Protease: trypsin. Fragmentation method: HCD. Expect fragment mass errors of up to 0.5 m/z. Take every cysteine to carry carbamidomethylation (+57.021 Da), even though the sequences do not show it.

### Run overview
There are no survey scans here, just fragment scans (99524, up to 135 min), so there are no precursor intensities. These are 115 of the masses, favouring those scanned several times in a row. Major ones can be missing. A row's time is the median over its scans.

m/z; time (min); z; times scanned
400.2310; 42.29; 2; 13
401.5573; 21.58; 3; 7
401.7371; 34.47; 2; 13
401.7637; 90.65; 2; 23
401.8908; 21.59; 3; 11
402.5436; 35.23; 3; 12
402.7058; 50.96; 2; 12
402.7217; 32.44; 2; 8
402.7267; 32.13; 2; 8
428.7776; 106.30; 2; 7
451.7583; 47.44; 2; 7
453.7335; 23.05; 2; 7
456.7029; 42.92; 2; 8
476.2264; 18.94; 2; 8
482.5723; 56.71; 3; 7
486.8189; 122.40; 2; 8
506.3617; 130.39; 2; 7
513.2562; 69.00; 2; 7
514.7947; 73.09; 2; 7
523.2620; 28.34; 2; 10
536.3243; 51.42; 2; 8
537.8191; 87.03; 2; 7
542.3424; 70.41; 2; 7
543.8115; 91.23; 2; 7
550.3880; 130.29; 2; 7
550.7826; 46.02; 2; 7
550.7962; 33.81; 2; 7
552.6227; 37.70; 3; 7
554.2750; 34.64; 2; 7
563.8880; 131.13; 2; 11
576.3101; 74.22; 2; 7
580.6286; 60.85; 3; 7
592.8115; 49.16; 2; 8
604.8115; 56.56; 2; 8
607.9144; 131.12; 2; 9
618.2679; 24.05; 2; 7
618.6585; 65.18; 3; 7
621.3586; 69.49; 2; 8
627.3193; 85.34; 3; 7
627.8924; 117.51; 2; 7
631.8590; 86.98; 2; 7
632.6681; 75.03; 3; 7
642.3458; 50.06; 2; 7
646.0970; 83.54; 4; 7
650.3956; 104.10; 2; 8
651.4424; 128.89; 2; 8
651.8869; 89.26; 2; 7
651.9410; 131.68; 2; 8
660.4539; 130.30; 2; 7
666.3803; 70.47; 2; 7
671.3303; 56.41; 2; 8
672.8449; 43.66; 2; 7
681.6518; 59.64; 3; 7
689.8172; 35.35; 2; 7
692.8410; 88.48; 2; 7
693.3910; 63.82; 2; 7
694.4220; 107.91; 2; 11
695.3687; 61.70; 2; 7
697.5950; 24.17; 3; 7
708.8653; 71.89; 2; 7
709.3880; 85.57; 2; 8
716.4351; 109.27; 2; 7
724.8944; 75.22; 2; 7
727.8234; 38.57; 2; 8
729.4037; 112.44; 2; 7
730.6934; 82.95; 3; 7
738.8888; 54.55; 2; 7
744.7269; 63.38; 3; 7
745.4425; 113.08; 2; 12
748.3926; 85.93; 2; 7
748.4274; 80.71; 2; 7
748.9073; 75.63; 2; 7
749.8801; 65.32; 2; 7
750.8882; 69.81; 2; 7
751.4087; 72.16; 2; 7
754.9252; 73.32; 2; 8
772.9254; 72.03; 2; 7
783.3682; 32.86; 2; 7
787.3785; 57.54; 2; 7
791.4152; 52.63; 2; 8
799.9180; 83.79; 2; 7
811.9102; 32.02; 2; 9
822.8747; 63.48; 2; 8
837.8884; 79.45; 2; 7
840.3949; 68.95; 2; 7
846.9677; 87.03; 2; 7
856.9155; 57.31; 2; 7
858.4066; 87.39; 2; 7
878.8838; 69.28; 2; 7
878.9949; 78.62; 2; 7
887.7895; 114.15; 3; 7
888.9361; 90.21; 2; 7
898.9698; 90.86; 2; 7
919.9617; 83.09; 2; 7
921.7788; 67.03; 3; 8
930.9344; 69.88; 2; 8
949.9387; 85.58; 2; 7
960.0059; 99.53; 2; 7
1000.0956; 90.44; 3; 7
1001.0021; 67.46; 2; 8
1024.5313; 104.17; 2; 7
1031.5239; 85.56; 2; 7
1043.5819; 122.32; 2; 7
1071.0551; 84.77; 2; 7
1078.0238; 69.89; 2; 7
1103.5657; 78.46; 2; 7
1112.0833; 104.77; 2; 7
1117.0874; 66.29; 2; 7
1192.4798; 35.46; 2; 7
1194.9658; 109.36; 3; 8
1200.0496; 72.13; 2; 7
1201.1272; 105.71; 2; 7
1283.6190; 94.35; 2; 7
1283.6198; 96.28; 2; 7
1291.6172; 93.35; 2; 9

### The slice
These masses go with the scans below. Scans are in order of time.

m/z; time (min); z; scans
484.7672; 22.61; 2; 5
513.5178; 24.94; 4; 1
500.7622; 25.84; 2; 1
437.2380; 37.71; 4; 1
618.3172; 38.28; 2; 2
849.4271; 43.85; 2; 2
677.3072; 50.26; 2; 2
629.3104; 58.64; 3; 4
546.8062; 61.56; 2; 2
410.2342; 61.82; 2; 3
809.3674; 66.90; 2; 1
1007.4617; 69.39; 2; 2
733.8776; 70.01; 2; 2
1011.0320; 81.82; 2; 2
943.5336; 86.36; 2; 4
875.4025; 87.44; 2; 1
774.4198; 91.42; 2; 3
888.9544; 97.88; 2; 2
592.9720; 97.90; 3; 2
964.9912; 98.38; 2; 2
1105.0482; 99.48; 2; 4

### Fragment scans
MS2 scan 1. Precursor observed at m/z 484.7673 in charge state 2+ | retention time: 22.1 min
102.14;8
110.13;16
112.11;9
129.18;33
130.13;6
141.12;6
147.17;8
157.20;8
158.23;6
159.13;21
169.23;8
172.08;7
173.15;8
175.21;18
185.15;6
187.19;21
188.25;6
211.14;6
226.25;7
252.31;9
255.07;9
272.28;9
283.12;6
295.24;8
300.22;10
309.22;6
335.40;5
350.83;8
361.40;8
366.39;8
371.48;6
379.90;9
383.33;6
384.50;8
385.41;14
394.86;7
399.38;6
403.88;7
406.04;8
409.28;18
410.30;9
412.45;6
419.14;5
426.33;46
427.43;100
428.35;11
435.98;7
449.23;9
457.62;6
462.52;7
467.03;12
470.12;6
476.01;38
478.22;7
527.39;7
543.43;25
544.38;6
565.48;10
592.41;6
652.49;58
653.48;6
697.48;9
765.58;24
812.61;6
Shortlist:
1. DALSRPGPR - 99%
What each peak is:
102.14;8 n/a
110.13;16 n/a
112.11;9 n/a
129.18;33 n/a
130.13;6 n/a
141.12;6 n/a
147.17;8 n/a
157.20;8 y1-H2O
158.23;6 n/a
159.13;21 a2
169.23;8 b2-H2O
172.08;7 n/a
173.15;8 n/a
175.21;18 y1
185.15;6 n/a
187.19;21 b2
188.25;6 n/a
211.14;6 n/a
226.25;7 n/a
252.31;9 n/a
255.07;9 n/a
272.28;9 y2 or a3
283.12;6 n/a
295.24;8 n/a
300.22;10 b3
309.22;6 n/a
335.40;5 y6^2
350.83;8 n/a
361.40;8 n/a
366.39;8 n/a
371.48;6 n/a
379.90;9 n/a
383.33;6 n/a
384.50;8 n/a
385.41;14 n/a
394.86;7 n/a
399.38;6 n/a
403.88;7 n/a
406.04;8 n/a
409.28;18 y4-NH3
410.30;9 n/a
412.45;6 n/a
419.14;5 n/a
426.33;46 y4
427.43;100 y8^2
428.35;11 n/a
435.98;7 n/a
449.23;9 n/a
457.62;6 n/a
462.52;7 n/a
467.03;12 n/a
470.12;6 n/a
476.01;38 precursor-H2O^2
478.22;7 n/a
527.39;7 n/a
543.43;25 b5
544.38;6 b5 M+1
565.48;10 y5-NH3
592.41;6 n/a
652.49;58 y6-NH3
653.48;6 y6-NH3 M+1
697.48;9 b7
765.58;24 y7-NH3
812.61;6 n/a

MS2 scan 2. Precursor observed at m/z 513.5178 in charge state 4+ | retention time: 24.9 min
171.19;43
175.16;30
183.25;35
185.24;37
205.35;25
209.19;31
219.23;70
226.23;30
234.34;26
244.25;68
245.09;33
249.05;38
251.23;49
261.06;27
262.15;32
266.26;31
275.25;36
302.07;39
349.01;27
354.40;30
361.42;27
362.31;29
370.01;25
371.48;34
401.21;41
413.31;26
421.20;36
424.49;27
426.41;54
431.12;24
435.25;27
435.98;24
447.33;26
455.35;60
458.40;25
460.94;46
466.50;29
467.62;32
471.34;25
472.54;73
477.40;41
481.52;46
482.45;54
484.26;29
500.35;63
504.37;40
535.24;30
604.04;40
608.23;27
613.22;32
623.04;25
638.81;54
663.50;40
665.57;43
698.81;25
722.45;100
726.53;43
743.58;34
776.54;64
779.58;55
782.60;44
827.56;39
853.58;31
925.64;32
Shortlist:
1. RQGASPETPPSEAGTNPVKK - 80%
What each peak is:
171.19;43 n/a
175.16;30 n/a
183.25;35 n/a
185.24;37 n/a
205.35;25 n/a
209.19;31 n/a
219.23;70 n/a
226.23;30 n/a
234.34;26 n/a
244.25;68 n/a
245.09;33 n/a
249.05;38 n/a
251.23;49 n/a
261.06;27 n/a
262.15;32 n/a
266.26;31 n/a
275.25;36 y2
302.07;39 n/a
349.01;27 n/a
354.40;30 n/a
361.42;27 n/a
362.31;29 n/a
370.01;25 n/a
371.48;34 n/a
401.21;41 n/a
413.31;26 b4
421.20;36 n/a
424.49;27 n/a
426.41;54 n/a
431.12;24 n/a
435.25;27 n/a
435.98;24 n/a
447.33;26 n/a
455.35;60 n/a
458.40;25 n/a
460.94;46 n/a
466.50;29 n/a
467.62;32 n/a
471.34;25 y4
472.54;73 n/a
477.40;41 n/a
481.52;46 n/a
482.45;54 n/a
484.26;29 n/a
500.35;63 b5
504.37;40 n/a
535.24;30 n/a
604.04;40 n/a
608.23;27 n/a
613.22;32 y12^2
623.04;25 n/a
638.81;54 n/a
663.50;40 y13^2
665.57;43 n/a
698.81;25 n/a
722.45;100 n/a
726.53;43 b7
743.58;34 y7
776.54;64 y15^2
779.58;55 n/a
782.60;44 n/a
827.56;39 b8
853.58;31 n/a
925.64;32 n/a

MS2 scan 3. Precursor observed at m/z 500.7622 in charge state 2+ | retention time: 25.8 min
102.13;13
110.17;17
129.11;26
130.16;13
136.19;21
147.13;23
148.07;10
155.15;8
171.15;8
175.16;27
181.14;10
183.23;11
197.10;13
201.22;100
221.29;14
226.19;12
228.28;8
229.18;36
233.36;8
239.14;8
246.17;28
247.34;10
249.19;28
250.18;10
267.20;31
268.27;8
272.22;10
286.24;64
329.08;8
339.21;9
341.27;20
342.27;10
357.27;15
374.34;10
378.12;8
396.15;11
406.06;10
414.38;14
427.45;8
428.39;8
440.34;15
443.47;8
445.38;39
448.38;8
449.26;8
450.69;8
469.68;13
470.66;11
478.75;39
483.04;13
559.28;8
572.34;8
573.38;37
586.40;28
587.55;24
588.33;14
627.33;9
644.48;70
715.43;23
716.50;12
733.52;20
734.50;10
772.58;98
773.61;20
Shortlist:
1. DLGAAQAQAR - 99%
What each peak is:
102.13;13 n/a
110.17;17 n/a
129.11;26 n/a
130.16;13 n/a
136.19;21 n/a
147.13;23 n/a
148.07;10 n/a
155.15;8 n/a
171.15;8 n/a
175.16;27 y1
181.14;10 n/a
183.23;11 n/a
197.10;13 n/a
201.22;100 a2
221.29;14 n/a
226.19;12 n/a
228.28;8 y2-H2O
229.18;36 b2
233.36;8 n/a
239.14;8 n/a
246.17;28 y2
247.34;10 n/a
249.19;28 n/a
250.18;10 n/a
267.20;31 n/a
268.27;8 n/a
272.22;10 n/a
286.24;64 b3
329.08;8 n/a
339.21;9 b4-H2O
341.27;20 n/a
342.27;10 n/a
357.27;15 b4
374.34;10 y3
378.12;8 n/a
396.15;11 n/a
406.06;10 n/a
414.38;14 n/a
427.45;8 y4-H2O
428.39;8 n/a
440.34;15 n/a
443.47;8 y9^2
445.38;39 y4
448.38;8 n/a
449.26;8 n/a
450.69;8 n/a
469.68;13 n/a
470.66;11 n/a
478.75;39 n/a
483.04;13 n/a
559.28;8 n/a
572.34;8 n/a
573.38;37 y5
586.40;28 n/a
587.55;24 n/a
588.33;14 n/a
627.33;9 b7
644.48;70 y6
715.43;23 y7
716.50;12 y7 M+1
733.52;20 n/a
734.50;10 n/a
772.58;98 y8
773.61;20 y8 M+1

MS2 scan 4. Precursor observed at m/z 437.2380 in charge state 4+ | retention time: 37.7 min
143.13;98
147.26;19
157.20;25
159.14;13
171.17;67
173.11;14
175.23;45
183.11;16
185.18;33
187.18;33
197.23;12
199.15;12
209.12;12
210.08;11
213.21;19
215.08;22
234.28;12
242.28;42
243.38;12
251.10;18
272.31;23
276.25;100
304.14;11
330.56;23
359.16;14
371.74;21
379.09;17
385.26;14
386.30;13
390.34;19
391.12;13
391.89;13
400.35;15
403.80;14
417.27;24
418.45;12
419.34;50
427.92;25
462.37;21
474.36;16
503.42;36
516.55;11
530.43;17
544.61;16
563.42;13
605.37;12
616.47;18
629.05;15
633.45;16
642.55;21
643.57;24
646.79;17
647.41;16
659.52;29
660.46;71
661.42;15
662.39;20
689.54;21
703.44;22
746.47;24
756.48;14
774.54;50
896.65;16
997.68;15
Shortlist:
1. VAAVIGTHTHVPTADTR - 99%
What each peak is:
143.13;98 a2
147.26;19 n/a
157.20;25 y1-H2O
159.14;13 n/a
171.17;67 b2
173.11;14 n/a
175.23;45 y1
183.11;16 n/a
185.18;33 n/a
187.18;33 n/a
197.23;12 n/a
199.15;12 n/a
209.12;12 n/a
210.08;11 n/a
213.21;19 n/a
215.08;22 n/a
234.28;12 n/a
242.28;42 b3
243.38;12 n/a
251.10;18 n/a
272.31;23 n/a
276.25;100 y2
304.14;11 n/a
330.56;23 n/a
359.16;14 n/a
371.74;21 n/a
379.09;17 n/a
385.26;14 n/a
386.30;13 n/a
390.34;19 n/a
391.12;13 n/a
391.89;13 n/a
400.35;15 n/a
403.80;14 n/a
417.27;24 n/a
418.45;12 n/a
419.34;50 n/a
427.92;25 n/a
462.37;21 y4
474.36;16 n/a
503.42;36 n/a
516.55;11 n/a
530.43;17 n/a
544.61;16 n/a
563.42;13 y5
605.37;12 n/a
616.47;18 n/a
629.05;15 n/a
633.45;16 n/a
642.55;21 n/a
643.57;24 n/a
646.79;17 n/a
647.41;16 n/a
659.52;29 n/a
660.46;71 y6
661.42;15 y6 M+1
662.39;20 n/a
689.54;21 n/a
703.44;22 y13^2
746.47;24 n/a
756.48;14 n/a
774.54;50 n/a
896.65;16 y8
997.68;15 y9

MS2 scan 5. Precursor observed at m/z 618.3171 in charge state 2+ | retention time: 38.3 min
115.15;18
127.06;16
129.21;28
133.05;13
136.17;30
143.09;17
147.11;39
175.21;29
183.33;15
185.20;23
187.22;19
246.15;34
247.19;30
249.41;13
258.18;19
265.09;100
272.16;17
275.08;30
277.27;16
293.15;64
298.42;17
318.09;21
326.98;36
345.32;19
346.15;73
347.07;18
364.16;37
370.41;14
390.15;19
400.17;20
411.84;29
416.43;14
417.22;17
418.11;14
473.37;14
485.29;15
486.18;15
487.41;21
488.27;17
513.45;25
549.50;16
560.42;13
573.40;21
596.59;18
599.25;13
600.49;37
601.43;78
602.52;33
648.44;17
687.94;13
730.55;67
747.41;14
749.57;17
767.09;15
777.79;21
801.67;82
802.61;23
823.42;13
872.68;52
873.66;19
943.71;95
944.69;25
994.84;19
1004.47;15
Shortlist:
1. EYAAAEGAQVVK - 99%
What each peak is:
115.15;18 n/a
127.06;16 n/a
129.21;28 y1-H2O
133.05;13 n/a
136.17;30 imm. Y
143.09;17 n/a
147.11;39 y1
175.21;29 n/a
183.33;15 n/a
185.20;23 n/a
187.22;19 n/a
246.15;34 y2
247.19;30 n/a
249.41;13 n/a
258.18;19 n/a
265.09;100 a2
272.16;17 n/a
275.08;30 b2-H2O
277.27;16 n/a
293.15;64 b2
298.42;17 n/a
318.09;21 n/a
326.98;36 n/a
345.32;19 y3
346.15;73 b3-H2O
347.07;18 n/a
364.16;37 b3
370.41;14 n/a
390.15;19 n/a
400.17;20 n/a
411.84;29 n/a
416.43;14 n/a
417.22;17 b4-H2O
418.11;14 n/a
473.37;14 y4
485.29;15 n/a
486.18;15 n/a
487.41;21 n/a
488.27;17 n/a
513.45;25 n/a
549.50;16 n/a
560.42;13 n/a
573.40;21 n/a
596.59;18 n/a
599.25;13 n/a
600.49;37 n/a
601.43;78 y6
602.52;33 y6 M+1
648.44;17 n/a
687.94;13 n/a
730.55;67 y7
747.41;14 n/a
749.57;17 n/a
767.09;15 n/a
777.79;21 n/a
801.67;82 y8
802.61;23 y8 M+1
823.42;13 n/a
872.68;52 y9
873.66;19 y9 M+1
943.71;95 y10
944.69;25 y10 M+1
994.84;19 n/a
1004.47;15 n/a

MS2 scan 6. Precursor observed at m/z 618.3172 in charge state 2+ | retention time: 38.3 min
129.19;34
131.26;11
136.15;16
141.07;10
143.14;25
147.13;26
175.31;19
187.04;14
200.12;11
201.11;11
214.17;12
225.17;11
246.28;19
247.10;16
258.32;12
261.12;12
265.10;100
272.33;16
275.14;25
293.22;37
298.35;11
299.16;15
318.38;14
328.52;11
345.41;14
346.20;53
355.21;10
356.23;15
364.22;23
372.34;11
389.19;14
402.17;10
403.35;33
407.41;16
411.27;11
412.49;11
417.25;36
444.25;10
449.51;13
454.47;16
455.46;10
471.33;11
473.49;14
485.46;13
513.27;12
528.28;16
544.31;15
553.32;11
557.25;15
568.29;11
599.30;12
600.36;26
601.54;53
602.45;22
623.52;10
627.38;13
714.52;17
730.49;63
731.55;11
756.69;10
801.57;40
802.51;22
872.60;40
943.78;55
The same precursor as scan 5 and at about the same time. Shared peaks include scan 5's y2, y3, y4, y6, y7, y8, y9 and y10.
Shortlist:
1. EYAAAEGAQVVK - 99%
What each peak is:
129.19;34 y1-H2O
131.26;11 n/a
136.15;16 imm. Y
141.07;10 n/a
143.14;25 n/a
147.13;26 y1
175.31;19 n/a
187.04;14 n/a
200.12;11 n/a
201.11;11 n/a
214.17;12 n/a
225.17;11 n/a
246.28;19 y2
247.10;16 n/a
258.32;12 n/a
261.12;12 n/a
265.10;100 a2
272.33;16 n/a
275.14;25 b2-H2O
293.22;37 b2
298.35;11 n/a
299.16;15 n/a
318.38;14 n/a
328.52;11 n/a
345.41;14 y3
346.20;53 b3-H2O
355.21;10 n/a
356.23;15 n/a
364.22;23 b3
372.34;11 n/a
389.19;14 n/a
402.17;10 n/a
403.35;33 n/a
407.41;16 n/a
411.27;11 n/a
412.49;11 n/a
417.25;36 b4-H2O
444.25;10 n/a
449.51;13 n/a
454.47;16 n/a
455.46;10 n/a
471.33;11 n/a
473.49;14 y4
485.46;13 n/a
513.27;12 n/a
528.28;16 n/a
544.31;15 y5
553.32;11 n/a
557.25;15 n/a
568.29;11 n/a
599.30;12 n/a
600.36;26 n/a
601.54;53 y6
602.45;22 y6 M+1
623.52;10 n/a
627.38;13 n/a
714.52;17 n/a
730.49;63 y7
731.55;11 y7 M+1
756.69;10 n/a
801.57;40 y8
802.51;22 y8 M+1
872.60;40 y9
943.78;55 y10

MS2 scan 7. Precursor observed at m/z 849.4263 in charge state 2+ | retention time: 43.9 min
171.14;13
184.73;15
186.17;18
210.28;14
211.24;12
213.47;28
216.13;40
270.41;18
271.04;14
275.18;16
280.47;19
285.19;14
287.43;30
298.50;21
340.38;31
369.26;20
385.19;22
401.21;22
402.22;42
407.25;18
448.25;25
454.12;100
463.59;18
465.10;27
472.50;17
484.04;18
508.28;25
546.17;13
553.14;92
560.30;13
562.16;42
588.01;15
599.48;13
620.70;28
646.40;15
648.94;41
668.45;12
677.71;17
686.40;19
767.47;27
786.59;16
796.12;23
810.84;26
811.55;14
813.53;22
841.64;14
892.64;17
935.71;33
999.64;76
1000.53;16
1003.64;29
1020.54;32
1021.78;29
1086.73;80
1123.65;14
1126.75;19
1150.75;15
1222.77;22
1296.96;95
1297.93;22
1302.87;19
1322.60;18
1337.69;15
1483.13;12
Shortlist:
1. TNADPISPTQQEAVAR - 90%
What each peak is:
171.14;13 n/a
184.73;15 n/a
186.17;18 n/a
210.28;14 n/a
211.24;12 n/a
213.47;28 n/a
216.13;40 b2
270.41;18 b3-NH3
271.04;14 n/a
275.18;16 n/a
280.47;19 n/a
285.19;14 n/a
287.43;30 b3
298.50;21 n/a
340.38;31 n/a
369.26;20 n/a
385.19;22 b4-NH3
401.21;22 n/a
402.22;42 b4
407.25;18 n/a
448.25;25 n/a
454.12;100 n/a
463.59;18 n/a
465.10;27 n/a
472.50;17 n/a
484.04;18 n/a
508.28;25 n/a
546.17;13 n/a
553.14;92 n/a
560.30;13 n/a
562.16;42 n/a
588.01;15 n/a
599.48;13 n/a
620.70;28 n/a
646.40;15 n/a
648.94;41 y12^2
668.45;12 n/a
677.71;17 n/a
686.40;19 n/a
767.47;27 n/a
786.59;16 n/a
796.12;23 n/a
810.84;26 n/a
811.55;14 n/a
813.53;22 n/a
841.64;14 n/a
892.64;17 n/a
935.71;33 n/a
999.64;76 y9
1000.53;16 y9 M+1
1003.64;29 n/a
1020.54;32 n/a
1021.78;29 n/a
1086.73;80 y10
1123.65;14 n/a
1126.75;19 n/a
1150.75;15 n/a
1222.77;22 n/a
1296.96;95 y12
1297.93;22 y12 M+1
1302.87;19 n/a
1322.60;18 n/a
1337.69;15 n/a
1483.13;12 n/a

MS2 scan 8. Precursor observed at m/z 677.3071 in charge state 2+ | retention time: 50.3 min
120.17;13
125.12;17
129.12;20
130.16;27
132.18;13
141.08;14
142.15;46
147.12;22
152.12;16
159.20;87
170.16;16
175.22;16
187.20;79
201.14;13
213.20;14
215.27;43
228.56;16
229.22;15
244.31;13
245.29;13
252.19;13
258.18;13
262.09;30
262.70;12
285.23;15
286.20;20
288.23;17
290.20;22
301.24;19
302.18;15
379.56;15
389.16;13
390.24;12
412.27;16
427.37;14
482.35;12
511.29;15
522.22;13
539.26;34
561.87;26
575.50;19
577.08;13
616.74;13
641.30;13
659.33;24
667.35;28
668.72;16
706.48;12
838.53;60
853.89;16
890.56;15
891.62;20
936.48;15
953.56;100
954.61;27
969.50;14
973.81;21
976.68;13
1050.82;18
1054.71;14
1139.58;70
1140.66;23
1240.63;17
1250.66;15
Shortlist:
1. LTWDGNQNYDK - 99%
What each peak is:
120.17;13 n/a
125.12;17 n/a
129.12;20 y1-H2O
130.16;27 y1-NH3
132.18;13 n/a
141.08;14 n/a
142.15;46 n/a
147.12;22 y1
152.12;16 n/a
159.20;87 imm. W
170.16;16 n/a
175.22;16 n/a
187.20;79 a2
201.14;13 n/a
213.20;14 n/a
215.27;43 b2
228.56;16 n/a
229.22;15 n/a
244.31;13 n/a
245.29;13 n/a
252.19;13 n/a
258.18;13 n/a
262.09;30 y2
262.70;12 n/a
285.23;15 n/a
286.20;20 n/a
288.23;17 n/a
290.20;22 n/a
301.24;19 n/a
302.18;15 n/a
379.56;15 n/a
389.16;13 n/a
390.24;12 n/a
412.27;16 n/a
427.37;14 n/a
482.35;12 n/a
511.29;15 n/a
522.22;13 y4-NH3
539.26;34 y4
561.87;26 n/a
575.50;19 n/a
577.08;13 n/a
616.74;13 n/a
641.30;13 n/a
659.33;24 n/a
667.35;28 y5
668.72;16 n/a
706.48;12 n/a
838.53;60 y7
853.89;16 n/a
890.56;15 n/a
891.62;20 n/a
936.48;15 y8-NH3
953.56;100 y8
954.61;27 y8 M+1
969.50;14 n/a
973.81;21 n/a
976.68;13 n/a
1050.82;18 n/a
1054.71;14 n/a
1139.58;70 y9
1140.66;23 y9 M+1
1240.63;17 y10
1250.66;15 n/a

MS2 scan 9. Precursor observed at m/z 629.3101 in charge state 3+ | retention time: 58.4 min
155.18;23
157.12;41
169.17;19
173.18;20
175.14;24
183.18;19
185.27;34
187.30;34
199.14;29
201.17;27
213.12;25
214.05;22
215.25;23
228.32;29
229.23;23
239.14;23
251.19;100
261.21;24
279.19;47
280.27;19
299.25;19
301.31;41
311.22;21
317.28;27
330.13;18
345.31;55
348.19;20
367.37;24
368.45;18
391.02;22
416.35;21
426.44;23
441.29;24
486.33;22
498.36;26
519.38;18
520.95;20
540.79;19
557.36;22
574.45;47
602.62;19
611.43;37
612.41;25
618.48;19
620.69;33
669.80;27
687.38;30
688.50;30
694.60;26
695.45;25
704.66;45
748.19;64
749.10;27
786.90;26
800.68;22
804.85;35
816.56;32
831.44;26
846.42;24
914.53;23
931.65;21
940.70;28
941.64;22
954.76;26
Shortlist:
1. DYLSADYQVHHAPTLR - 99%
What each peak is:
155.18;23 n/a
157.12;41 y1-H2O
169.17;19 n/a
173.18;20 n/a
175.14;24 y1
183.18;19 n/a
185.27;34 n/a
187.30;34 n/a
199.14;29 n/a
201.17;27 n/a
213.12;25 n/a
214.05;22 n/a
215.25;23 n/a
228.32;29 n/a
229.23;23 n/a
239.14;23 n/a
251.19;100 a2
261.21;24 b2-H2O
279.19;47 b2
280.27;19 n/a
299.25;19 n/a
301.31;41 n/a
311.22;21 n/a
317.28;27 n/a
330.13;18 n/a
345.31;55 n/a
348.19;20 n/a
367.37;24 n/a
368.45;18 n/a
391.02;22 n/a
416.35;21 n/a
426.44;23 n/a
441.29;24 n/a
486.33;22 y4
498.36;26 n/a
519.38;18 n/a
520.95;20 n/a
540.79;19 n/a
557.36;22 y5
574.45;47 n/a
602.62;19 n/a
611.43;37 y10^2
612.41;25 n/a
618.48;19 n/a
620.69;33 n/a
669.80;27 n/a
687.38;30 n/a
688.50;30 n/a
694.60;26 y6
695.45;25 n/a
704.66;45 y12^2
748.19;64 y13^2
749.10;27 n/a
786.90;26 n/a
800.68;22 n/a
804.85;35 y14^2
816.56;32 n/a
831.44;26 y7
846.42;24 n/a
914.53;23 n/a
931.65;21 n/a
940.70;28 n/a
941.64;22 n/a
954.76;26 n/a

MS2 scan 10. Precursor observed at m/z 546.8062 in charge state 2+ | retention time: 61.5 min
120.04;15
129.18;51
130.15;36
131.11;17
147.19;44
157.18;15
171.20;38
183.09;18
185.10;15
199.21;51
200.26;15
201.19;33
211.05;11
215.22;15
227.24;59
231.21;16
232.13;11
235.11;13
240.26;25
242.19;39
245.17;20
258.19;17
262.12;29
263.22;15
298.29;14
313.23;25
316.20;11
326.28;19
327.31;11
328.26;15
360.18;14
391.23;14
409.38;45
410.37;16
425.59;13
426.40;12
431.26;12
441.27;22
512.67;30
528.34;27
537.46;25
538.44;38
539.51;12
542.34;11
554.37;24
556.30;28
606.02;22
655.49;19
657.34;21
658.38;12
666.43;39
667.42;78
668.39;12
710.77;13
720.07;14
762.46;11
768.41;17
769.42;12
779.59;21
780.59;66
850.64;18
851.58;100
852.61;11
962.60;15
Shortlist:
1. LQALLEYSR - 99%
What each peak is:
120.04;15 n/a
129.18;51 n/a
130.15;36 n/a
131.11;17 n/a
147.19;44 n/a
157.18;15 y1-H2O
171.20;38 n/a
183.09;18 n/a
185.10;15 n/a
199.21;51 n/a
200.26;15 n/a
201.19;33 n/a
211.05;11 n/a
215.22;15 n/a
227.24;59 n/a
231.21;16 n/a
232.13;11 n/a
235.11;13 n/a
240.26;25 n/a
242.19;39 b2
245.17;20 y2-NH3
258.19;17 n/a
262.12;29 y2
263.22;15 n/a
298.29;14 n/a
313.23;25 b3
316.20;11 n/a
326.28;19 n/a
327.31;11 n/a
328.26;15 n/a
360.18;14 n/a
391.23;14 n/a
409.38;45 n/a
410.37;16 n/a
425.59;13 n/a
426.40;12 n/a
431.26;12 n/a
441.27;22 n/a
512.67;30 n/a
528.34;27 n/a
537.46;25 n/a
538.44;38 n/a
539.51;12 n/a
542.34;11 n/a
554.37;24 y4
556.30;28 n/a
606.02;22 n/a
655.49;19 n/a
657.34;21 n/a
658.38;12 n/a
666.43;39 n/a
667.42;78 y5
668.39;12 n/a
710.77;13 n/a
720.07;14 n/a
762.46;11 y6-H2O
768.41;17 n/a
769.42;12 n/a
779.59;21 n/a
780.59;66 y6
850.64;18 n/a
851.58;100 y7
852.61;11 y7 M+1
962.60;15 y8-NH3

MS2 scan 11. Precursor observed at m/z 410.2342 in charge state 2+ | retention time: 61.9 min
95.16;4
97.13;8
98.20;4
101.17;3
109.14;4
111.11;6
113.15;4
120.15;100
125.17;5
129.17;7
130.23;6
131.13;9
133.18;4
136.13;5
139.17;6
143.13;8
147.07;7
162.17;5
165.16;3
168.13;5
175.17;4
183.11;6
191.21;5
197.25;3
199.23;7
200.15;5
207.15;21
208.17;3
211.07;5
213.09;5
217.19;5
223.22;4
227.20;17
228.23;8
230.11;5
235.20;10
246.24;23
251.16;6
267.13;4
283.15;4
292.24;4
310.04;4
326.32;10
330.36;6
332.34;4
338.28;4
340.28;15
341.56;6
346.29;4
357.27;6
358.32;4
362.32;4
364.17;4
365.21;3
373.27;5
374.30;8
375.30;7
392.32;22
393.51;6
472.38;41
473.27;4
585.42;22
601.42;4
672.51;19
Shortlist:
1. FSLPEVK - 95%
What each peak is:
95.16;4 n/a
97.13;8 n/a
98.20;4 n/a
101.17;3 n/a
109.14;4 n/a
111.11;6 n/a
113.15;4 n/a
120.15;100 n/a
125.17;5 n/a
129.17;7 y1-H2O
130.23;6 n/a
131.13;9 n/a
133.18;4 n/a
136.13;5 n/a
139.17;6 n/a
143.13;8 n/a
147.07;7 n/a
162.17;5 n/a
165.16;3 n/a
168.13;5 n/a
175.17;4 n/a
183.11;6 n/a
191.21;5 n/a
197.25;3 n/a
199.23;7 n/a
200.15;5 n/a
207.15;21 a2
208.17;3 n/a
211.07;5 n/a
213.09;5 n/a
217.19;5 b2-H2O
223.22;4 n/a
227.20;17 n/a
228.23;8 n/a
230.11;5 n/a
235.20;10 b2
246.24;23 y2
251.16;6 n/a
267.13;4 n/a
283.15;4 n/a
292.24;4 n/a
310.04;4 n/a
326.32;10 n/a
330.36;6 n/a
332.34;4 n/a
338.28;4 n/a
340.28;15 n/a
341.56;6 n/a
346.29;4 n/a
357.27;6 y3-H2O
358.32;4 n/a
362.32;4 n/a
364.17;4 n/a
365.21;3 n/a
373.27;5 n/a
374.30;8 n/a
375.30;7 y3
392.32;22 n/a
393.51;6 n/a
472.38;41 y4
473.27;4 y4 M+1
585.42;22 y5
601.42;4 n/a
672.51;19 y6

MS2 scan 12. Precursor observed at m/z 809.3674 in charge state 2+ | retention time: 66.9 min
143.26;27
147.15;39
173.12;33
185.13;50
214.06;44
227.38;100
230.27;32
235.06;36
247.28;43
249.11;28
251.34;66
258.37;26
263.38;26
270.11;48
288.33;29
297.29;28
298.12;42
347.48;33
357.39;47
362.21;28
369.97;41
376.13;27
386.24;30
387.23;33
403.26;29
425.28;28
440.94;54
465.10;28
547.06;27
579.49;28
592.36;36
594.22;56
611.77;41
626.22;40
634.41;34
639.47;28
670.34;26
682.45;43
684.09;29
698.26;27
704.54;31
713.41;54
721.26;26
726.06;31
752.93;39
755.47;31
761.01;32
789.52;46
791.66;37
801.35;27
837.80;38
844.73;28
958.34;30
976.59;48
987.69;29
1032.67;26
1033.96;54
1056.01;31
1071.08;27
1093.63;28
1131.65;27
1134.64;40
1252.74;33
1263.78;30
Shortlist: unidentified

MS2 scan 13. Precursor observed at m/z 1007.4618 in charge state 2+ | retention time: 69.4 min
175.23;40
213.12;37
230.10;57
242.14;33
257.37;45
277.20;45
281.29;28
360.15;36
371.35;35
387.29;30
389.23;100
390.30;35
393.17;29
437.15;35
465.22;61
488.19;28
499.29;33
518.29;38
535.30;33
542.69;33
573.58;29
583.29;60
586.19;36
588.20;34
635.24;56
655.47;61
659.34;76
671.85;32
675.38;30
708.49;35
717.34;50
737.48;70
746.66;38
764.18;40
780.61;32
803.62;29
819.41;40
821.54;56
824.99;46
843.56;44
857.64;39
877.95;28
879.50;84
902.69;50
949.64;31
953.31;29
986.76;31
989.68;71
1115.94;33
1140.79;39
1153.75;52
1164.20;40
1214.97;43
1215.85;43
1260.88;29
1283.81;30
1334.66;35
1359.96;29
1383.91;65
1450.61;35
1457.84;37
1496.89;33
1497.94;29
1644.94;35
Shortlist:
1. IGAFEIDDGELHGESPGDR - 90%
What each peak is:
175.23;40 y1
213.12;37 n/a
230.10;57 n/a
242.14;33 b3
257.37;45 n/a
277.20;45 n/a
281.29;28 n/a
360.15;36 n/a
371.35;35 b4-H2O
387.29;30 n/a
389.23;100 b4
390.30;35 b4 M+1
393.17;29 n/a
437.15;35 n/a
465.22;61 n/a
488.19;28 n/a
499.29;33 n/a
518.29;38 b5
535.30;33 n/a
542.69;33 n/a
573.58;29 n/a
583.29;60 n/a
586.19;36 n/a
588.20;34 n/a
635.24;56 n/a
655.47;61 n/a
659.34;76 n/a
671.85;32 n/a
675.38;30 n/a
708.49;35 n/a
717.34;50 y7
737.48;70 n/a
746.66;38 b7
764.18;40 n/a
780.61;32 n/a
803.62;29 n/a
819.41;40 n/a
821.54;56 n/a
824.99;46 n/a
843.56;44 b8-H2O
857.64;39 n/a
877.95;28 y16-H2O^2
879.50;84 n/a
902.69;50 n/a
949.64;31 n/a
953.31;29 n/a
986.76;31 n/a
989.68;71 n/a
1115.94;33 n/a
1140.79;39 n/a
1153.75;52 y11
1164.20;40 n/a
1214.97;43 n/a
1215.85;43 n/a
1260.88;29 n/a
1283.81;30 n/a
1334.66;35 n/a
1359.96;29 n/a
1383.91;65 y13
1450.61;35 n/a
1457.84;37 n/a
1496.89;33 y14
1497.94;29 y14 M+1
1644.94;35 n/a

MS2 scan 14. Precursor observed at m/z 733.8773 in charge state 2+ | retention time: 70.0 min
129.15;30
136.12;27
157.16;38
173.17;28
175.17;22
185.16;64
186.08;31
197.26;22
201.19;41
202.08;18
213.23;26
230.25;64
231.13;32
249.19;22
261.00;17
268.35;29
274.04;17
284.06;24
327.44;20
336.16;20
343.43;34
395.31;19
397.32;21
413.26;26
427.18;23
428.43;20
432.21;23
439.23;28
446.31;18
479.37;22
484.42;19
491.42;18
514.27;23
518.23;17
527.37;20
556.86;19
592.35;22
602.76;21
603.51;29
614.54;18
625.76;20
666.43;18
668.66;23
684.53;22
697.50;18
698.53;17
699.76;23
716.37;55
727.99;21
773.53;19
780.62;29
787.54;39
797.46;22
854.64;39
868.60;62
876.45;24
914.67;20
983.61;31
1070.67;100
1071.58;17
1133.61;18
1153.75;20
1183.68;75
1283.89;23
Shortlist:
1. IAVLSDAETATGYR - 99%
What each peak is:
129.15;30 n/a
136.12;27 imm. Y
157.16;38 a2
173.17;28 n/a
175.17;22 y1
185.16;64 b2
186.08;31 n/a
197.26;22 n/a
201.19;41 n/a
202.08;18 n/a
213.23;26 n/a
230.25;64 n/a
231.13;32 n/a
249.19;22 n/a
261.00;17 n/a
268.35;29 n/a
274.04;17 n/a
284.06;24 n/a
327.44;20 n/a
336.16;20 n/a
343.43;34 n/a
395.31;19 y3
397.32;21 b4
413.26;26 n/a
427.18;23 n/a
428.43;20 n/a
432.21;23 n/a
439.23;28 n/a
446.31;18 n/a
479.37;22 y4-NH3
484.42;19 b5
491.42;18 n/a
514.27;23 n/a
518.23;17 n/a
527.37;20 n/a
556.86;19 n/a
592.35;22 y11^2
602.76;21 n/a
603.51;29 n/a
614.54;18 n/a
625.76;20 n/a
666.43;18 n/a
668.66;23 y6 or y13-H2O^2
684.53;22 n/a
697.50;18 n/a
698.53;17 n/a
699.76;23 n/a
716.37;55 n/a
727.99;21 n/a
773.53;19 n/a
780.62;29 n/a
787.54;39 n/a
797.46;22 y7
854.64;39 n/a
868.60;62 y8
876.45;24 n/a
914.67;20 n/a
983.61;31 y9
1070.67;100 y10
1071.58;17 y10 M+1
1133.61;18 n/a
1153.75;20 n/a
1183.68;75 y11
1283.89;23 n/a

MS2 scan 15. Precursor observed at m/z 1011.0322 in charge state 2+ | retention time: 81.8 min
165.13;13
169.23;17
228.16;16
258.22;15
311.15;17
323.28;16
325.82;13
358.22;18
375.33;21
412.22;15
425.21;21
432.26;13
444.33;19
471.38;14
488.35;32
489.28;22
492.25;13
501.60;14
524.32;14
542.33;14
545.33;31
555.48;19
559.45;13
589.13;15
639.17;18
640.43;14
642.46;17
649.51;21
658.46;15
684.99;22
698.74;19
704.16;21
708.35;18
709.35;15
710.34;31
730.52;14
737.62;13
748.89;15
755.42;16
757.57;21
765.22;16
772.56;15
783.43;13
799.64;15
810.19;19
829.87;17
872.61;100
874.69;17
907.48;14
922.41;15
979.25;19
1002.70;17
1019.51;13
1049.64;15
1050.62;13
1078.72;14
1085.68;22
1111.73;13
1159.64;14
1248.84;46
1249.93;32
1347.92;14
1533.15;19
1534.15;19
Shortlist:
1. LNM(+15.99)LGQVYNVPNAAASLTK as its M+1 isotope - 99%
What each peak is:
165.13;13 n/a
169.23;17 n/a
228.16;16 b2
258.22;15 n/a
311.15;17 n/a
323.28;16 n/a
325.82;13 n/a
358.22;18 b3-NH3
375.33;21 b3
412.22;15 n/a
425.21;21 n/a
432.26;13 n/a
444.33;19 n/a
471.38;14 b4-NH3
488.35;32 b4
489.28;22 n/a
492.25;13 n/a
501.60;14 n/a
524.32;14 n/a
542.33;14 n/a
545.33;31 b5
555.48;19 n/a
559.45;13 n/a
589.13;15 n/a
639.17;18 n/a
640.43;14 n/a
642.46;17 n/a
649.51;21 n/a
658.46;15 n/a
684.99;22 n/a
698.74;19 n/a
704.16;21 n/a
708.35;18 n/a
709.35;15 n/a
710.34;31 n/a
730.52;14 n/a
737.62;13 n/a
748.89;15 n/a
755.42;16 b7-NH3
757.57;21 y8-H2O
765.22;16 n/a
772.56;15 b7
783.43;13 n/a
799.64;15 n/a
810.19;19 n/a
829.87;17 n/a
872.61;100 y9
874.69;17 n/a
907.48;14 n/a
922.41;15 n/a
979.25;19 n/a
1002.70;17 n/a
1019.51;13 n/a
1049.64;15 b9
1050.62;13 n/a
1078.72;14 n/a
1085.68;22 y11
1111.73;13 n/a
1159.64;14 n/a
1248.84;46 y12
1249.93;32 y12 M+1
1347.92;14 y13
1533.15;19 n/a
1534.15;19 n/a

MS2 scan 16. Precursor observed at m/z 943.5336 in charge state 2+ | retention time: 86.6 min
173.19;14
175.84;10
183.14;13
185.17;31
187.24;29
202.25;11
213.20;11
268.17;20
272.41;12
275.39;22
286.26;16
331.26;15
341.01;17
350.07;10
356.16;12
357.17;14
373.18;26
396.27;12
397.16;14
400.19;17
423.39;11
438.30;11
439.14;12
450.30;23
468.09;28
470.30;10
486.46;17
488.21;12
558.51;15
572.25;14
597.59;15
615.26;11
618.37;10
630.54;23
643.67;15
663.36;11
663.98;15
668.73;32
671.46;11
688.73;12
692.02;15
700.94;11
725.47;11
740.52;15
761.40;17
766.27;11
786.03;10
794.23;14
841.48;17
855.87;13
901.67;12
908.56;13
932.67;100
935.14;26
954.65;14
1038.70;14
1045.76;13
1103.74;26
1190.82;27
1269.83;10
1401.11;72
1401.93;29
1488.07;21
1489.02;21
Shortlist:
1. IATISPLSGSSSNLGLQIK - 90%
What each peak is:
173.19;14 n/a
175.84;10 n/a
183.14;13 n/a
185.17;31 b2
187.24;29 n/a
202.25;11 n/a
213.20;11 n/a
268.17;20 b3-H2O
272.41;12 n/a
275.39;22 n/a
286.26;16 b3
331.26;15 n/a
341.01;17 n/a
350.07;10 n/a
356.16;12 n/a
357.17;14 n/a
373.18;26 n/a
396.27;12 n/a
397.16;14 n/a
400.19;17 n/a
423.39;11 n/a
438.30;11 n/a
439.14;12 n/a
450.30;23 n/a
468.09;28 n/a
470.30;10 n/a
486.46;17 b5
488.21;12 n/a
558.51;15 y5
572.25;14 n/a
597.59;15 n/a
615.26;11 n/a
618.37;10 n/a
630.54;23 n/a
643.67;15 n/a
663.36;11 n/a
663.98;15 n/a
668.73;32 a7
671.46;11 y6
688.73;12 n/a
692.02;15 n/a
700.94;11 n/a
725.47;11 n/a
740.52;15 n/a
761.40;17 n/a
766.27;11 n/a
786.03;10 n/a
794.23;14 n/a
841.48;17 n/a
855.87;13 n/a
901.67;12 n/a
908.56;13 n/a
932.67;100 n/a
935.14;26 n/a
954.65;14 n/a
1038.70;14 n/a
1045.76;13 n/a
1103.74;26 y11
1190.82;27 y12
1269.83;10 n/a
1401.11;72 y14
1401.93;29 y14 M+1
1488.07;21 y15
1489.02;21 y15 M+1

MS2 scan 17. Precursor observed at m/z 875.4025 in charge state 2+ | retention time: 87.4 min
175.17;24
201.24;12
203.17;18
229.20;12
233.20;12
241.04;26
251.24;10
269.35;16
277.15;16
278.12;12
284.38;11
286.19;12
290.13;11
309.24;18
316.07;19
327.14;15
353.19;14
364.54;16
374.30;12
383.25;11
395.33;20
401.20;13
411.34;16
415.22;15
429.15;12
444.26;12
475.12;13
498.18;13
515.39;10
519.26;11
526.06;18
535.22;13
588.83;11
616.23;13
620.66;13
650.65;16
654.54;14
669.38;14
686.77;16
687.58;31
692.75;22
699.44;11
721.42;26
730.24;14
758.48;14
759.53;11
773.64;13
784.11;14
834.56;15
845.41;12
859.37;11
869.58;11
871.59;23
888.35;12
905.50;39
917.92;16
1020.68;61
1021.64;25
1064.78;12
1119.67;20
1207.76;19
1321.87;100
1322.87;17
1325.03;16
Shortlist:
1. EEGIDSVDALCALSDR - 99%
What each peak is:
175.17;24 y1
201.24;12 n/a
203.17;18 n/a
229.20;12 n/a
233.20;12 n/a
241.04;26 n/a
251.24;10 n/a
269.35;16 n/a
277.15;16 n/a
278.12;12 n/a
284.38;11 n/a
286.19;12 n/a
290.13;11 y2
309.24;18 n/a
316.07;19 b3
327.14;15 n/a
353.19;14 n/a
364.54;16 n/a
374.30;12 n/a
383.25;11 n/a
395.33;20 n/a
401.20;13 a4
411.34;16 b4-H2O
415.22;15 n/a
429.15;12 b4
444.26;12 n/a
475.12;13 n/a
498.18;13 n/a
515.39;10 n/a
519.26;11 n/a
526.06;18 n/a
535.22;13 n/a
588.83;11 n/a
616.23;13 n/a
620.66;13 n/a
650.65;16 n/a
654.54;14 n/a
669.38;14 n/a
686.77;16 n/a
687.58;31 n/a
692.75;22 n/a
699.44;11 n/a
721.42;26 y6
730.24;14 n/a
758.48;14 n/a
759.53;11 n/a
773.64;13 n/a
784.11;14 n/a
834.56;15 y7
845.41;12 b8
859.37;11 n/a
869.58;11 n/a
871.59;23 n/a
888.35;12 n/a
905.50;39 y8
917.92;16 n/a
1020.68;61 y9
1021.64;25 y9 M+1
1064.78;12 n/a
1119.67;20 y10
1207.76;19 n/a
1321.87;100 y12
1322.87;17 y12 M+1
1325.03;16 n/a

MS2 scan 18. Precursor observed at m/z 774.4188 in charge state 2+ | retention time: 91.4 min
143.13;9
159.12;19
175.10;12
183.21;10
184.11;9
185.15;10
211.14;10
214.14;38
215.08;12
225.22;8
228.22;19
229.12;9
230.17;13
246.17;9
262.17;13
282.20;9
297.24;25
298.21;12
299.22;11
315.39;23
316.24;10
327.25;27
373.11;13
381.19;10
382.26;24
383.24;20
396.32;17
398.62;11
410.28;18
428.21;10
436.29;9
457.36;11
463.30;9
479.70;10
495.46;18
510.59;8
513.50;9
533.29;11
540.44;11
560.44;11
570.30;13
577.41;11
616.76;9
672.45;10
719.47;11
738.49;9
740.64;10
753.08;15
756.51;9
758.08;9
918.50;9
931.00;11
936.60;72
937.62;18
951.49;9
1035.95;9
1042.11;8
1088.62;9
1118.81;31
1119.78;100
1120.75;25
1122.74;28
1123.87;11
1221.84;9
Shortlist:
1. VNIVSVPFDDLTTK - 90%
What each peak is:
143.13;9 n/a
159.12;19 n/a
175.10;12 n/a
183.21;10 n/a
184.11;9 n/a
185.15;10 n/a
211.14;10 n/a
214.14;38 b2
215.08;12 n/a
225.22;8 n/a
228.22;19 n/a
229.12;9 n/a
230.17;13 y2-H2O
246.17;9 n/a
262.17;13 n/a
282.20;9 n/a
297.24;25 n/a
298.21;12 n/a
299.22;11 n/a
315.39;23 n/a
316.24;10 n/a
327.25;27 b3
373.11;13 n/a
381.19;10 n/a
382.26;24 n/a
383.24;20 n/a
396.32;17 n/a
398.62;11 n/a
410.28;18 n/a
428.21;10 n/a
436.29;9 n/a
457.36;11 n/a
463.30;9 n/a
479.70;10 n/a
495.46;18 b5-H2O
510.59;8 n/a
513.50;9 b5
533.29;11 n/a
540.44;11 n/a
560.44;11 y5-NH3
570.30;13 n/a
577.41;11 y5
616.76;9 n/a
672.45;10 n/a
719.47;11 n/a
738.49;9 n/a
740.64;10 n/a
753.08;15 n/a
756.51;9 n/a
758.08;9 n/a
918.50;9 y8-H2O
931.00;11 n/a
936.60;72 y8
937.62;18 y8 M+1
951.49;9 n/a
1035.95;9 n/a
1042.11;8 n/a
1088.62;9 n/a
1118.81;31 n/a
1119.78;100 n/a
1120.75;25 n/a
1122.74;28 y10
1123.87;11 y10 M+1
1221.84;9 y11

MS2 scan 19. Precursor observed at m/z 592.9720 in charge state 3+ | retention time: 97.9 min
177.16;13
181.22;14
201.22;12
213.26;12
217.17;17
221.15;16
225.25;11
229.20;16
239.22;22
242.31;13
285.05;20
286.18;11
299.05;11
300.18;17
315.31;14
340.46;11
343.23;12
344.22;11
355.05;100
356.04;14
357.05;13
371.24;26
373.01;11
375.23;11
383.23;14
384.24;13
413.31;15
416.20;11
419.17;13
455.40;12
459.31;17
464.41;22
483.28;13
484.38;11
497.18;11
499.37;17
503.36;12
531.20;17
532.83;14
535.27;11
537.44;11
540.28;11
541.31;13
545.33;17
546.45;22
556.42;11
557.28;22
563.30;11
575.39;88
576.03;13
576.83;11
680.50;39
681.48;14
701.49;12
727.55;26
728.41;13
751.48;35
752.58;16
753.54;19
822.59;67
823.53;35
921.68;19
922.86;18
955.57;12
Shortlist:
1. LDAALQDEVAASEGFLK - 99%
What each peak is:
177.16;13 n/a
181.22;14 n/a
201.22;12 a2
213.26;12 n/a
217.17;17 n/a
221.15;16 n/a
225.25;11 n/a
229.20;16 b2
239.22;22 n/a
242.31;13 y2-H2O
285.05;20 n/a
286.18;11 n/a
299.05;11 n/a
300.18;17 b3
315.31;14 n/a
340.46;11 n/a
343.23;12 n/a
344.22;11 n/a
355.05;100 n/a
356.04;14 n/a
357.05;13 n/a
371.24;26 b4
373.01;11 n/a
375.23;11 n/a
383.23;14 n/a
384.24;13 n/a
413.31;15 n/a
416.20;11 n/a
419.17;13 n/a
455.40;12 n/a
459.31;17 n/a
464.41;22 y4
483.28;13 n/a
484.38;11 n/a
497.18;11 n/a
499.37;17 n/a
503.36;12 n/a
531.20;17 n/a
532.83;14 n/a
535.27;11 n/a
537.44;11 n/a
540.28;11 n/a
541.31;13 n/a
545.33;17 n/a
546.45;22 n/a
556.42;11 n/a
557.28;22 n/a
563.30;11 n/a
575.39;88 y5-H2O
576.03;13 n/a
576.83;11 n/a
680.50;39 y6
681.48;14 y6 M+1
701.49;12 n/a
727.55;26 b7
728.41;13 b7 M+1
751.48;35 y7
752.58;16 y7 M+1
753.54;19 n/a
822.59;67 y8
823.53;35 y8 M+1
921.68;19 y9
922.86;18 n/a
955.57;12 b9

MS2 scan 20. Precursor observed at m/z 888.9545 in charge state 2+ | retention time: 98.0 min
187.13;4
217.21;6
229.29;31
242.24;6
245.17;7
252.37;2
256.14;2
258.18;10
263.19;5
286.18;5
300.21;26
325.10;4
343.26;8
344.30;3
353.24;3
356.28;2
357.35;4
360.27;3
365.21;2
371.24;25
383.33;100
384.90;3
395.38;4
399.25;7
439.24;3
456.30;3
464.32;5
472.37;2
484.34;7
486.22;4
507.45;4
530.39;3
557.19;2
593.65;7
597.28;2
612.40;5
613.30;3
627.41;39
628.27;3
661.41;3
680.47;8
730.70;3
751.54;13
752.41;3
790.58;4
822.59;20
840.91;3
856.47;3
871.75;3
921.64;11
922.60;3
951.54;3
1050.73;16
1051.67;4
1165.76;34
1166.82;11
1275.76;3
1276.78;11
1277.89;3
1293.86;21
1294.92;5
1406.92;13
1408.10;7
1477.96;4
Same neutral mass as scan 19, in a different charge state and at about the same time. Recurring here: scan 19's b2, b3, b4, y4, y6, y7, y8 and y9.
Shortlist:
1. LDAALQDEVAASEGFLK - 99%
What each peak is:
187.13;4 n/a
217.21;6 n/a
229.29;31 b2
242.24;6 y2-H2O
245.17;7 n/a
252.37;2 n/a
256.14;2 n/a
258.18;10 n/a
263.19;5 n/a
286.18;5 n/a
300.21;26 b3
325.10;4 n/a
343.26;8 a4
344.30;3 n/a
353.24;3 b4-H2O
356.28;2 n/a
357.35;4 n/a
360.27;3 n/a
365.21;2 n/a
371.24;25 b4
383.33;100 n/a
384.90;3 n/a
395.38;4 n/a
399.25;7 n/a
439.24;3 n/a
456.30;3 n/a
464.32;5 y4
472.37;2 n/a
484.34;7 b5
486.22;4 n/a
507.45;4 n/a
530.39;3 n/a
557.19;2 n/a
593.65;7 n/a
597.28;2 n/a
612.40;5 b6
613.30;3 n/a
627.41;39 n/a
628.27;3 n/a
661.41;3 n/a
680.47;8 y6
730.70;3 n/a
751.54;13 y7
752.41;3 y7 M+1
790.58;4 n/a
822.59;20 y8
840.91;3 n/a
856.47;3 b8
871.75;3 n/a
921.64;11 y9
922.60;3 y9 M+1
951.54;3 n/a
1050.73;16 y10
1051.67;4 y10 M+1
1165.76;34 y11
1166.82;11 y11 M+1
1275.76;3 y12-H2O
1276.78;11 y12-NH3
1277.89;3 y12-NH3 M+1
1293.86;21 y12
1294.92;5 y12 M+1
1406.92;13 y13
1408.10;7 y13 M+1
1477.96;4 y14

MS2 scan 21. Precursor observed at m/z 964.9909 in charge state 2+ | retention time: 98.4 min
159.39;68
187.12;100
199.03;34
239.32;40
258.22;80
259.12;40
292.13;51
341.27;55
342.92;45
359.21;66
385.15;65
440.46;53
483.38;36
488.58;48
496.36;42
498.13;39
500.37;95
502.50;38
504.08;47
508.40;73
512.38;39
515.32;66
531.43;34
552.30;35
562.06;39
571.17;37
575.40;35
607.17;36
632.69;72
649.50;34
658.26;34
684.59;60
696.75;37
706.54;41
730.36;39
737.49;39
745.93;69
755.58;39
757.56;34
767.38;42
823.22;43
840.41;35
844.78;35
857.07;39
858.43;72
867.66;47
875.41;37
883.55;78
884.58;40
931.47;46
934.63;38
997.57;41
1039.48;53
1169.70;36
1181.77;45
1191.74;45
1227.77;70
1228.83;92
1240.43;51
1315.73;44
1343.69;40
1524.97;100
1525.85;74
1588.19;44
Shortlist:
1. SVAFPSISTGVYGYPLDR - 99%
What each peak is:
159.39;68 n/a
187.12;100 b2
199.03;34 n/a
239.32;40 n/a
258.22;80 b3
259.12;40 n/a
292.13;51 n/a
341.27;55 n/a
342.92;45 n/a
359.21;66 n/a
385.15;65 n/a
440.46;53 n/a
483.38;36 n/a
488.58;48 n/a
496.36;42 n/a
498.13;39 n/a
500.37;95 y4
502.50;38 b5
504.08;47 n/a
508.40;73 n/a
512.38;39 n/a
515.32;66 n/a
531.43;34 n/a
552.30;35 n/a
562.06;39 n/a
571.17;37 n/a
575.40;35 n/a
607.17;36 n/a
632.69;72 n/a
649.50;34 n/a
658.26;34 n/a
684.59;60 n/a
696.75;37 n/a
706.54;41 n/a
730.36;39 n/a
737.49;39 n/a
745.93;69 n/a
755.58;39 n/a
757.56;34 n/a
767.38;42 n/a
823.22;43 n/a
840.41;35 n/a
844.78;35 n/a
857.07;39 n/a
858.43;72 n/a
867.66;47 n/a
875.41;37 n/a
883.55;78 y7
884.58;40 y7 M+1
931.47;46 n/a
934.63;38 n/a
997.57;41 n/a
1039.48;53 y9
1169.70;36 n/a
1181.77;45 n/a
1191.74;45 n/a
1227.77;70 y11
1228.83;92 n/a
1240.43;51 n/a
1315.73;44 n/a
1343.69;40 n/a
1524.97;100 y14
1525.85;74 y14 M+1
1588.19;44 n/a

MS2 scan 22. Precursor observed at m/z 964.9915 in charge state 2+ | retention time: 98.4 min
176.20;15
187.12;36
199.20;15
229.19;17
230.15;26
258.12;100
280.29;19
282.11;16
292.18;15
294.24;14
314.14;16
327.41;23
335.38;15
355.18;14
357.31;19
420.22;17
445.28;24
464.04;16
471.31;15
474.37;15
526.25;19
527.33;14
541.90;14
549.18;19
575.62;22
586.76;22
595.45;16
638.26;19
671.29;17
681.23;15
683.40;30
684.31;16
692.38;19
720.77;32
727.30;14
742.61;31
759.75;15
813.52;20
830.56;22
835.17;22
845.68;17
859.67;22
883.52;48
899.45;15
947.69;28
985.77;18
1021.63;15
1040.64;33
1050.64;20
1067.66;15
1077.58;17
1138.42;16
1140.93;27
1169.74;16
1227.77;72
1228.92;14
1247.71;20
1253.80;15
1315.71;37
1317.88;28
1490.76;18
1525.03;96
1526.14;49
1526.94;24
Same precursor as scan 21 and at about the same time. Shared peaks include that scan's b2, b3, y7, y11 and y14.
Shortlist:
1. SVAFPSISTGVYGYPLDR - 99%
What each peak is:
176.20;15 n/a
187.12;36 b2
199.20;15 n/a
229.19;17 n/a
230.15;26 a3
258.12;100 b3
280.29;19 n/a
282.11;16 n/a
292.18;15 n/a
294.24;14 n/a
314.14;16 n/a
327.41;23 n/a
335.38;15 n/a
355.18;14 n/a
357.31;19 n/a
420.22;17 n/a
445.28;24 n/a
464.04;16 n/a
471.31;15 n/a
474.37;15 a5
526.25;19 n/a
527.33;14 n/a
541.90;14 n/a
549.18;19 n/a
575.62;22 n/a
586.76;22 n/a
595.45;16 n/a
638.26;19 n/a
671.29;17 y12^2
681.23;15 n/a
683.40;30 n/a
684.31;16 n/a
692.38;19 n/a
720.77;32 y6
727.30;14 n/a
742.61;31 n/a
759.75;15 n/a
813.52;20 n/a
830.56;22 n/a
835.17;22 n/a
845.68;17 n/a
859.67;22 n/a
883.52;48 y7
899.45;15 n/a
947.69;28 b10
985.77;18 n/a
1021.63;15 y9-H2O
1040.64;33 n/a
1050.64;20 n/a
1067.66;15 n/a
1077.58;17 n/a
1138.42;16 n/a
1140.93;27 y10
1169.74;16 n/a
1227.77;72 y11
1228.92;14 y11 M+1
1247.71;20 n/a
1253.80;15 n/a
1315.71;37 n/a
1317.88;28 n/a
1490.76;18 n/a
1525.03;96 y14
1526.14;49 y14 M+1
1526.94;24 n/a

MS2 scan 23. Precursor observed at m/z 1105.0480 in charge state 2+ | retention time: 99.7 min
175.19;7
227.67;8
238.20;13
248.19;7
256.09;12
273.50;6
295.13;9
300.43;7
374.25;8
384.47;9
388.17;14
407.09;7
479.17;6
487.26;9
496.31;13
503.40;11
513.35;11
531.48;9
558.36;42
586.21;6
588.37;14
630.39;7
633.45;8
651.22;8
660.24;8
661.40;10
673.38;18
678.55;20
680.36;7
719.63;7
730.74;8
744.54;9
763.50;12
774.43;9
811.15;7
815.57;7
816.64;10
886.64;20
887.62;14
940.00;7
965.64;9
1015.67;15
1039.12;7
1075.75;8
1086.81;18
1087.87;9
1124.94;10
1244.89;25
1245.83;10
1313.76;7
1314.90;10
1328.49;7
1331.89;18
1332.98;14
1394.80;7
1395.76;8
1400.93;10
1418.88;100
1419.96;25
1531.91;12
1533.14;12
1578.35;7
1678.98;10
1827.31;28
Shortlist:
1. PGTQFFLSSGTAEAAADAIAQR - 99%
What each peak is:
175.19;7 y1
227.67;8 n/a
238.20;13 b3-H2O
248.19;7 n/a
256.09;12 b3
273.50;6 n/a
295.13;9 n/a
300.43;7 n/a
374.25;8 y3
384.47;9 b4
388.17;14 n/a
407.09;7 n/a
479.17;6 n/a
487.26;9 y4
496.31;13 n/a
503.40;11 a5
513.35;11 b5-H2O
531.48;9 b5
558.36;42 y5
586.21;6 n/a
588.37;14 n/a
630.39;7 n/a
633.45;8 n/a
651.22;8 n/a
660.24;8 n/a
661.40;10 b6-NH3
673.38;18 y6
678.55;20 b6
680.36;7 n/a
719.63;7 n/a
730.74;8 n/a
744.54;9 y7
763.50;12 a7
774.43;9 b7-NH3
811.15;7 n/a
815.57;7 y8
816.64;10 n/a
886.64;20 y9
887.62;14 y9 M+1
940.00;7 n/a
965.64;9 b9
1015.67;15 y10
1039.12;7 n/a
1075.75;8 n/a
1086.81;18 y11
1087.87;9 y11 M+1
1124.94;10 n/a
1244.89;25 y13
1245.83;10 y13 M+1
1313.76;7 y14-H2O
1314.90;10 y14-NH3
1328.49;7 n/a
1331.89;18 y14
1332.98;14 y14 M+1
1394.80;7 b14
1395.76;8 n/a
1400.93;10 y15-H2O
1418.88;100 y15
1419.96;25 y15 M+1
1531.91;12 y16
1533.14;12 n/a
1578.35;7 n/a
1678.98;10 y17
1827.31;28 n/a

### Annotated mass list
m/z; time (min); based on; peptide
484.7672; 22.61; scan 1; DALSRPGPR
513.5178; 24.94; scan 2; RQGASPETPPSEAGTNPVKK (uncertain)
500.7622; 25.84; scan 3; DLGAAQAQAR
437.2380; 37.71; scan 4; VAAVIGTHTHVPTADTR
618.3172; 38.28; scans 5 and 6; EYAAAEGAQVVK
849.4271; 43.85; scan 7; TNADPISPTQQEAVAR
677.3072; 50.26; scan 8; LTWDGNQNYDK
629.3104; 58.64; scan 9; DYLSADYQVHHAPTLR
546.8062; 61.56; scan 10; LQALLEYSR
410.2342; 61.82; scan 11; FSLPEVK
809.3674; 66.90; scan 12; unlabelled
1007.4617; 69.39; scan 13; IGAFEIDDGELHGESPGDR
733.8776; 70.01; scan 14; IAVLSDAETATGYR
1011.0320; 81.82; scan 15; LNM(+15.99)LGQVYNVPNAAASLTK as its M+1 isotope
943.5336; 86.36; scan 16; IATISPLSGSSSNLGLQIK
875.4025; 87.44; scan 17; EEGIDSVDALCALSDR
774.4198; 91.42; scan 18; VNIVSVPFDDLTTK
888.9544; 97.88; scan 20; LDAALQDEVAASEGFLK
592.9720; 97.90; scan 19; LDAALQDEVAASEGFLK
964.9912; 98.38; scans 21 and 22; SVAFPSISTGVYGYPLDR
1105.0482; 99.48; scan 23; PGTQFFLSSGTAEAAADAIAQR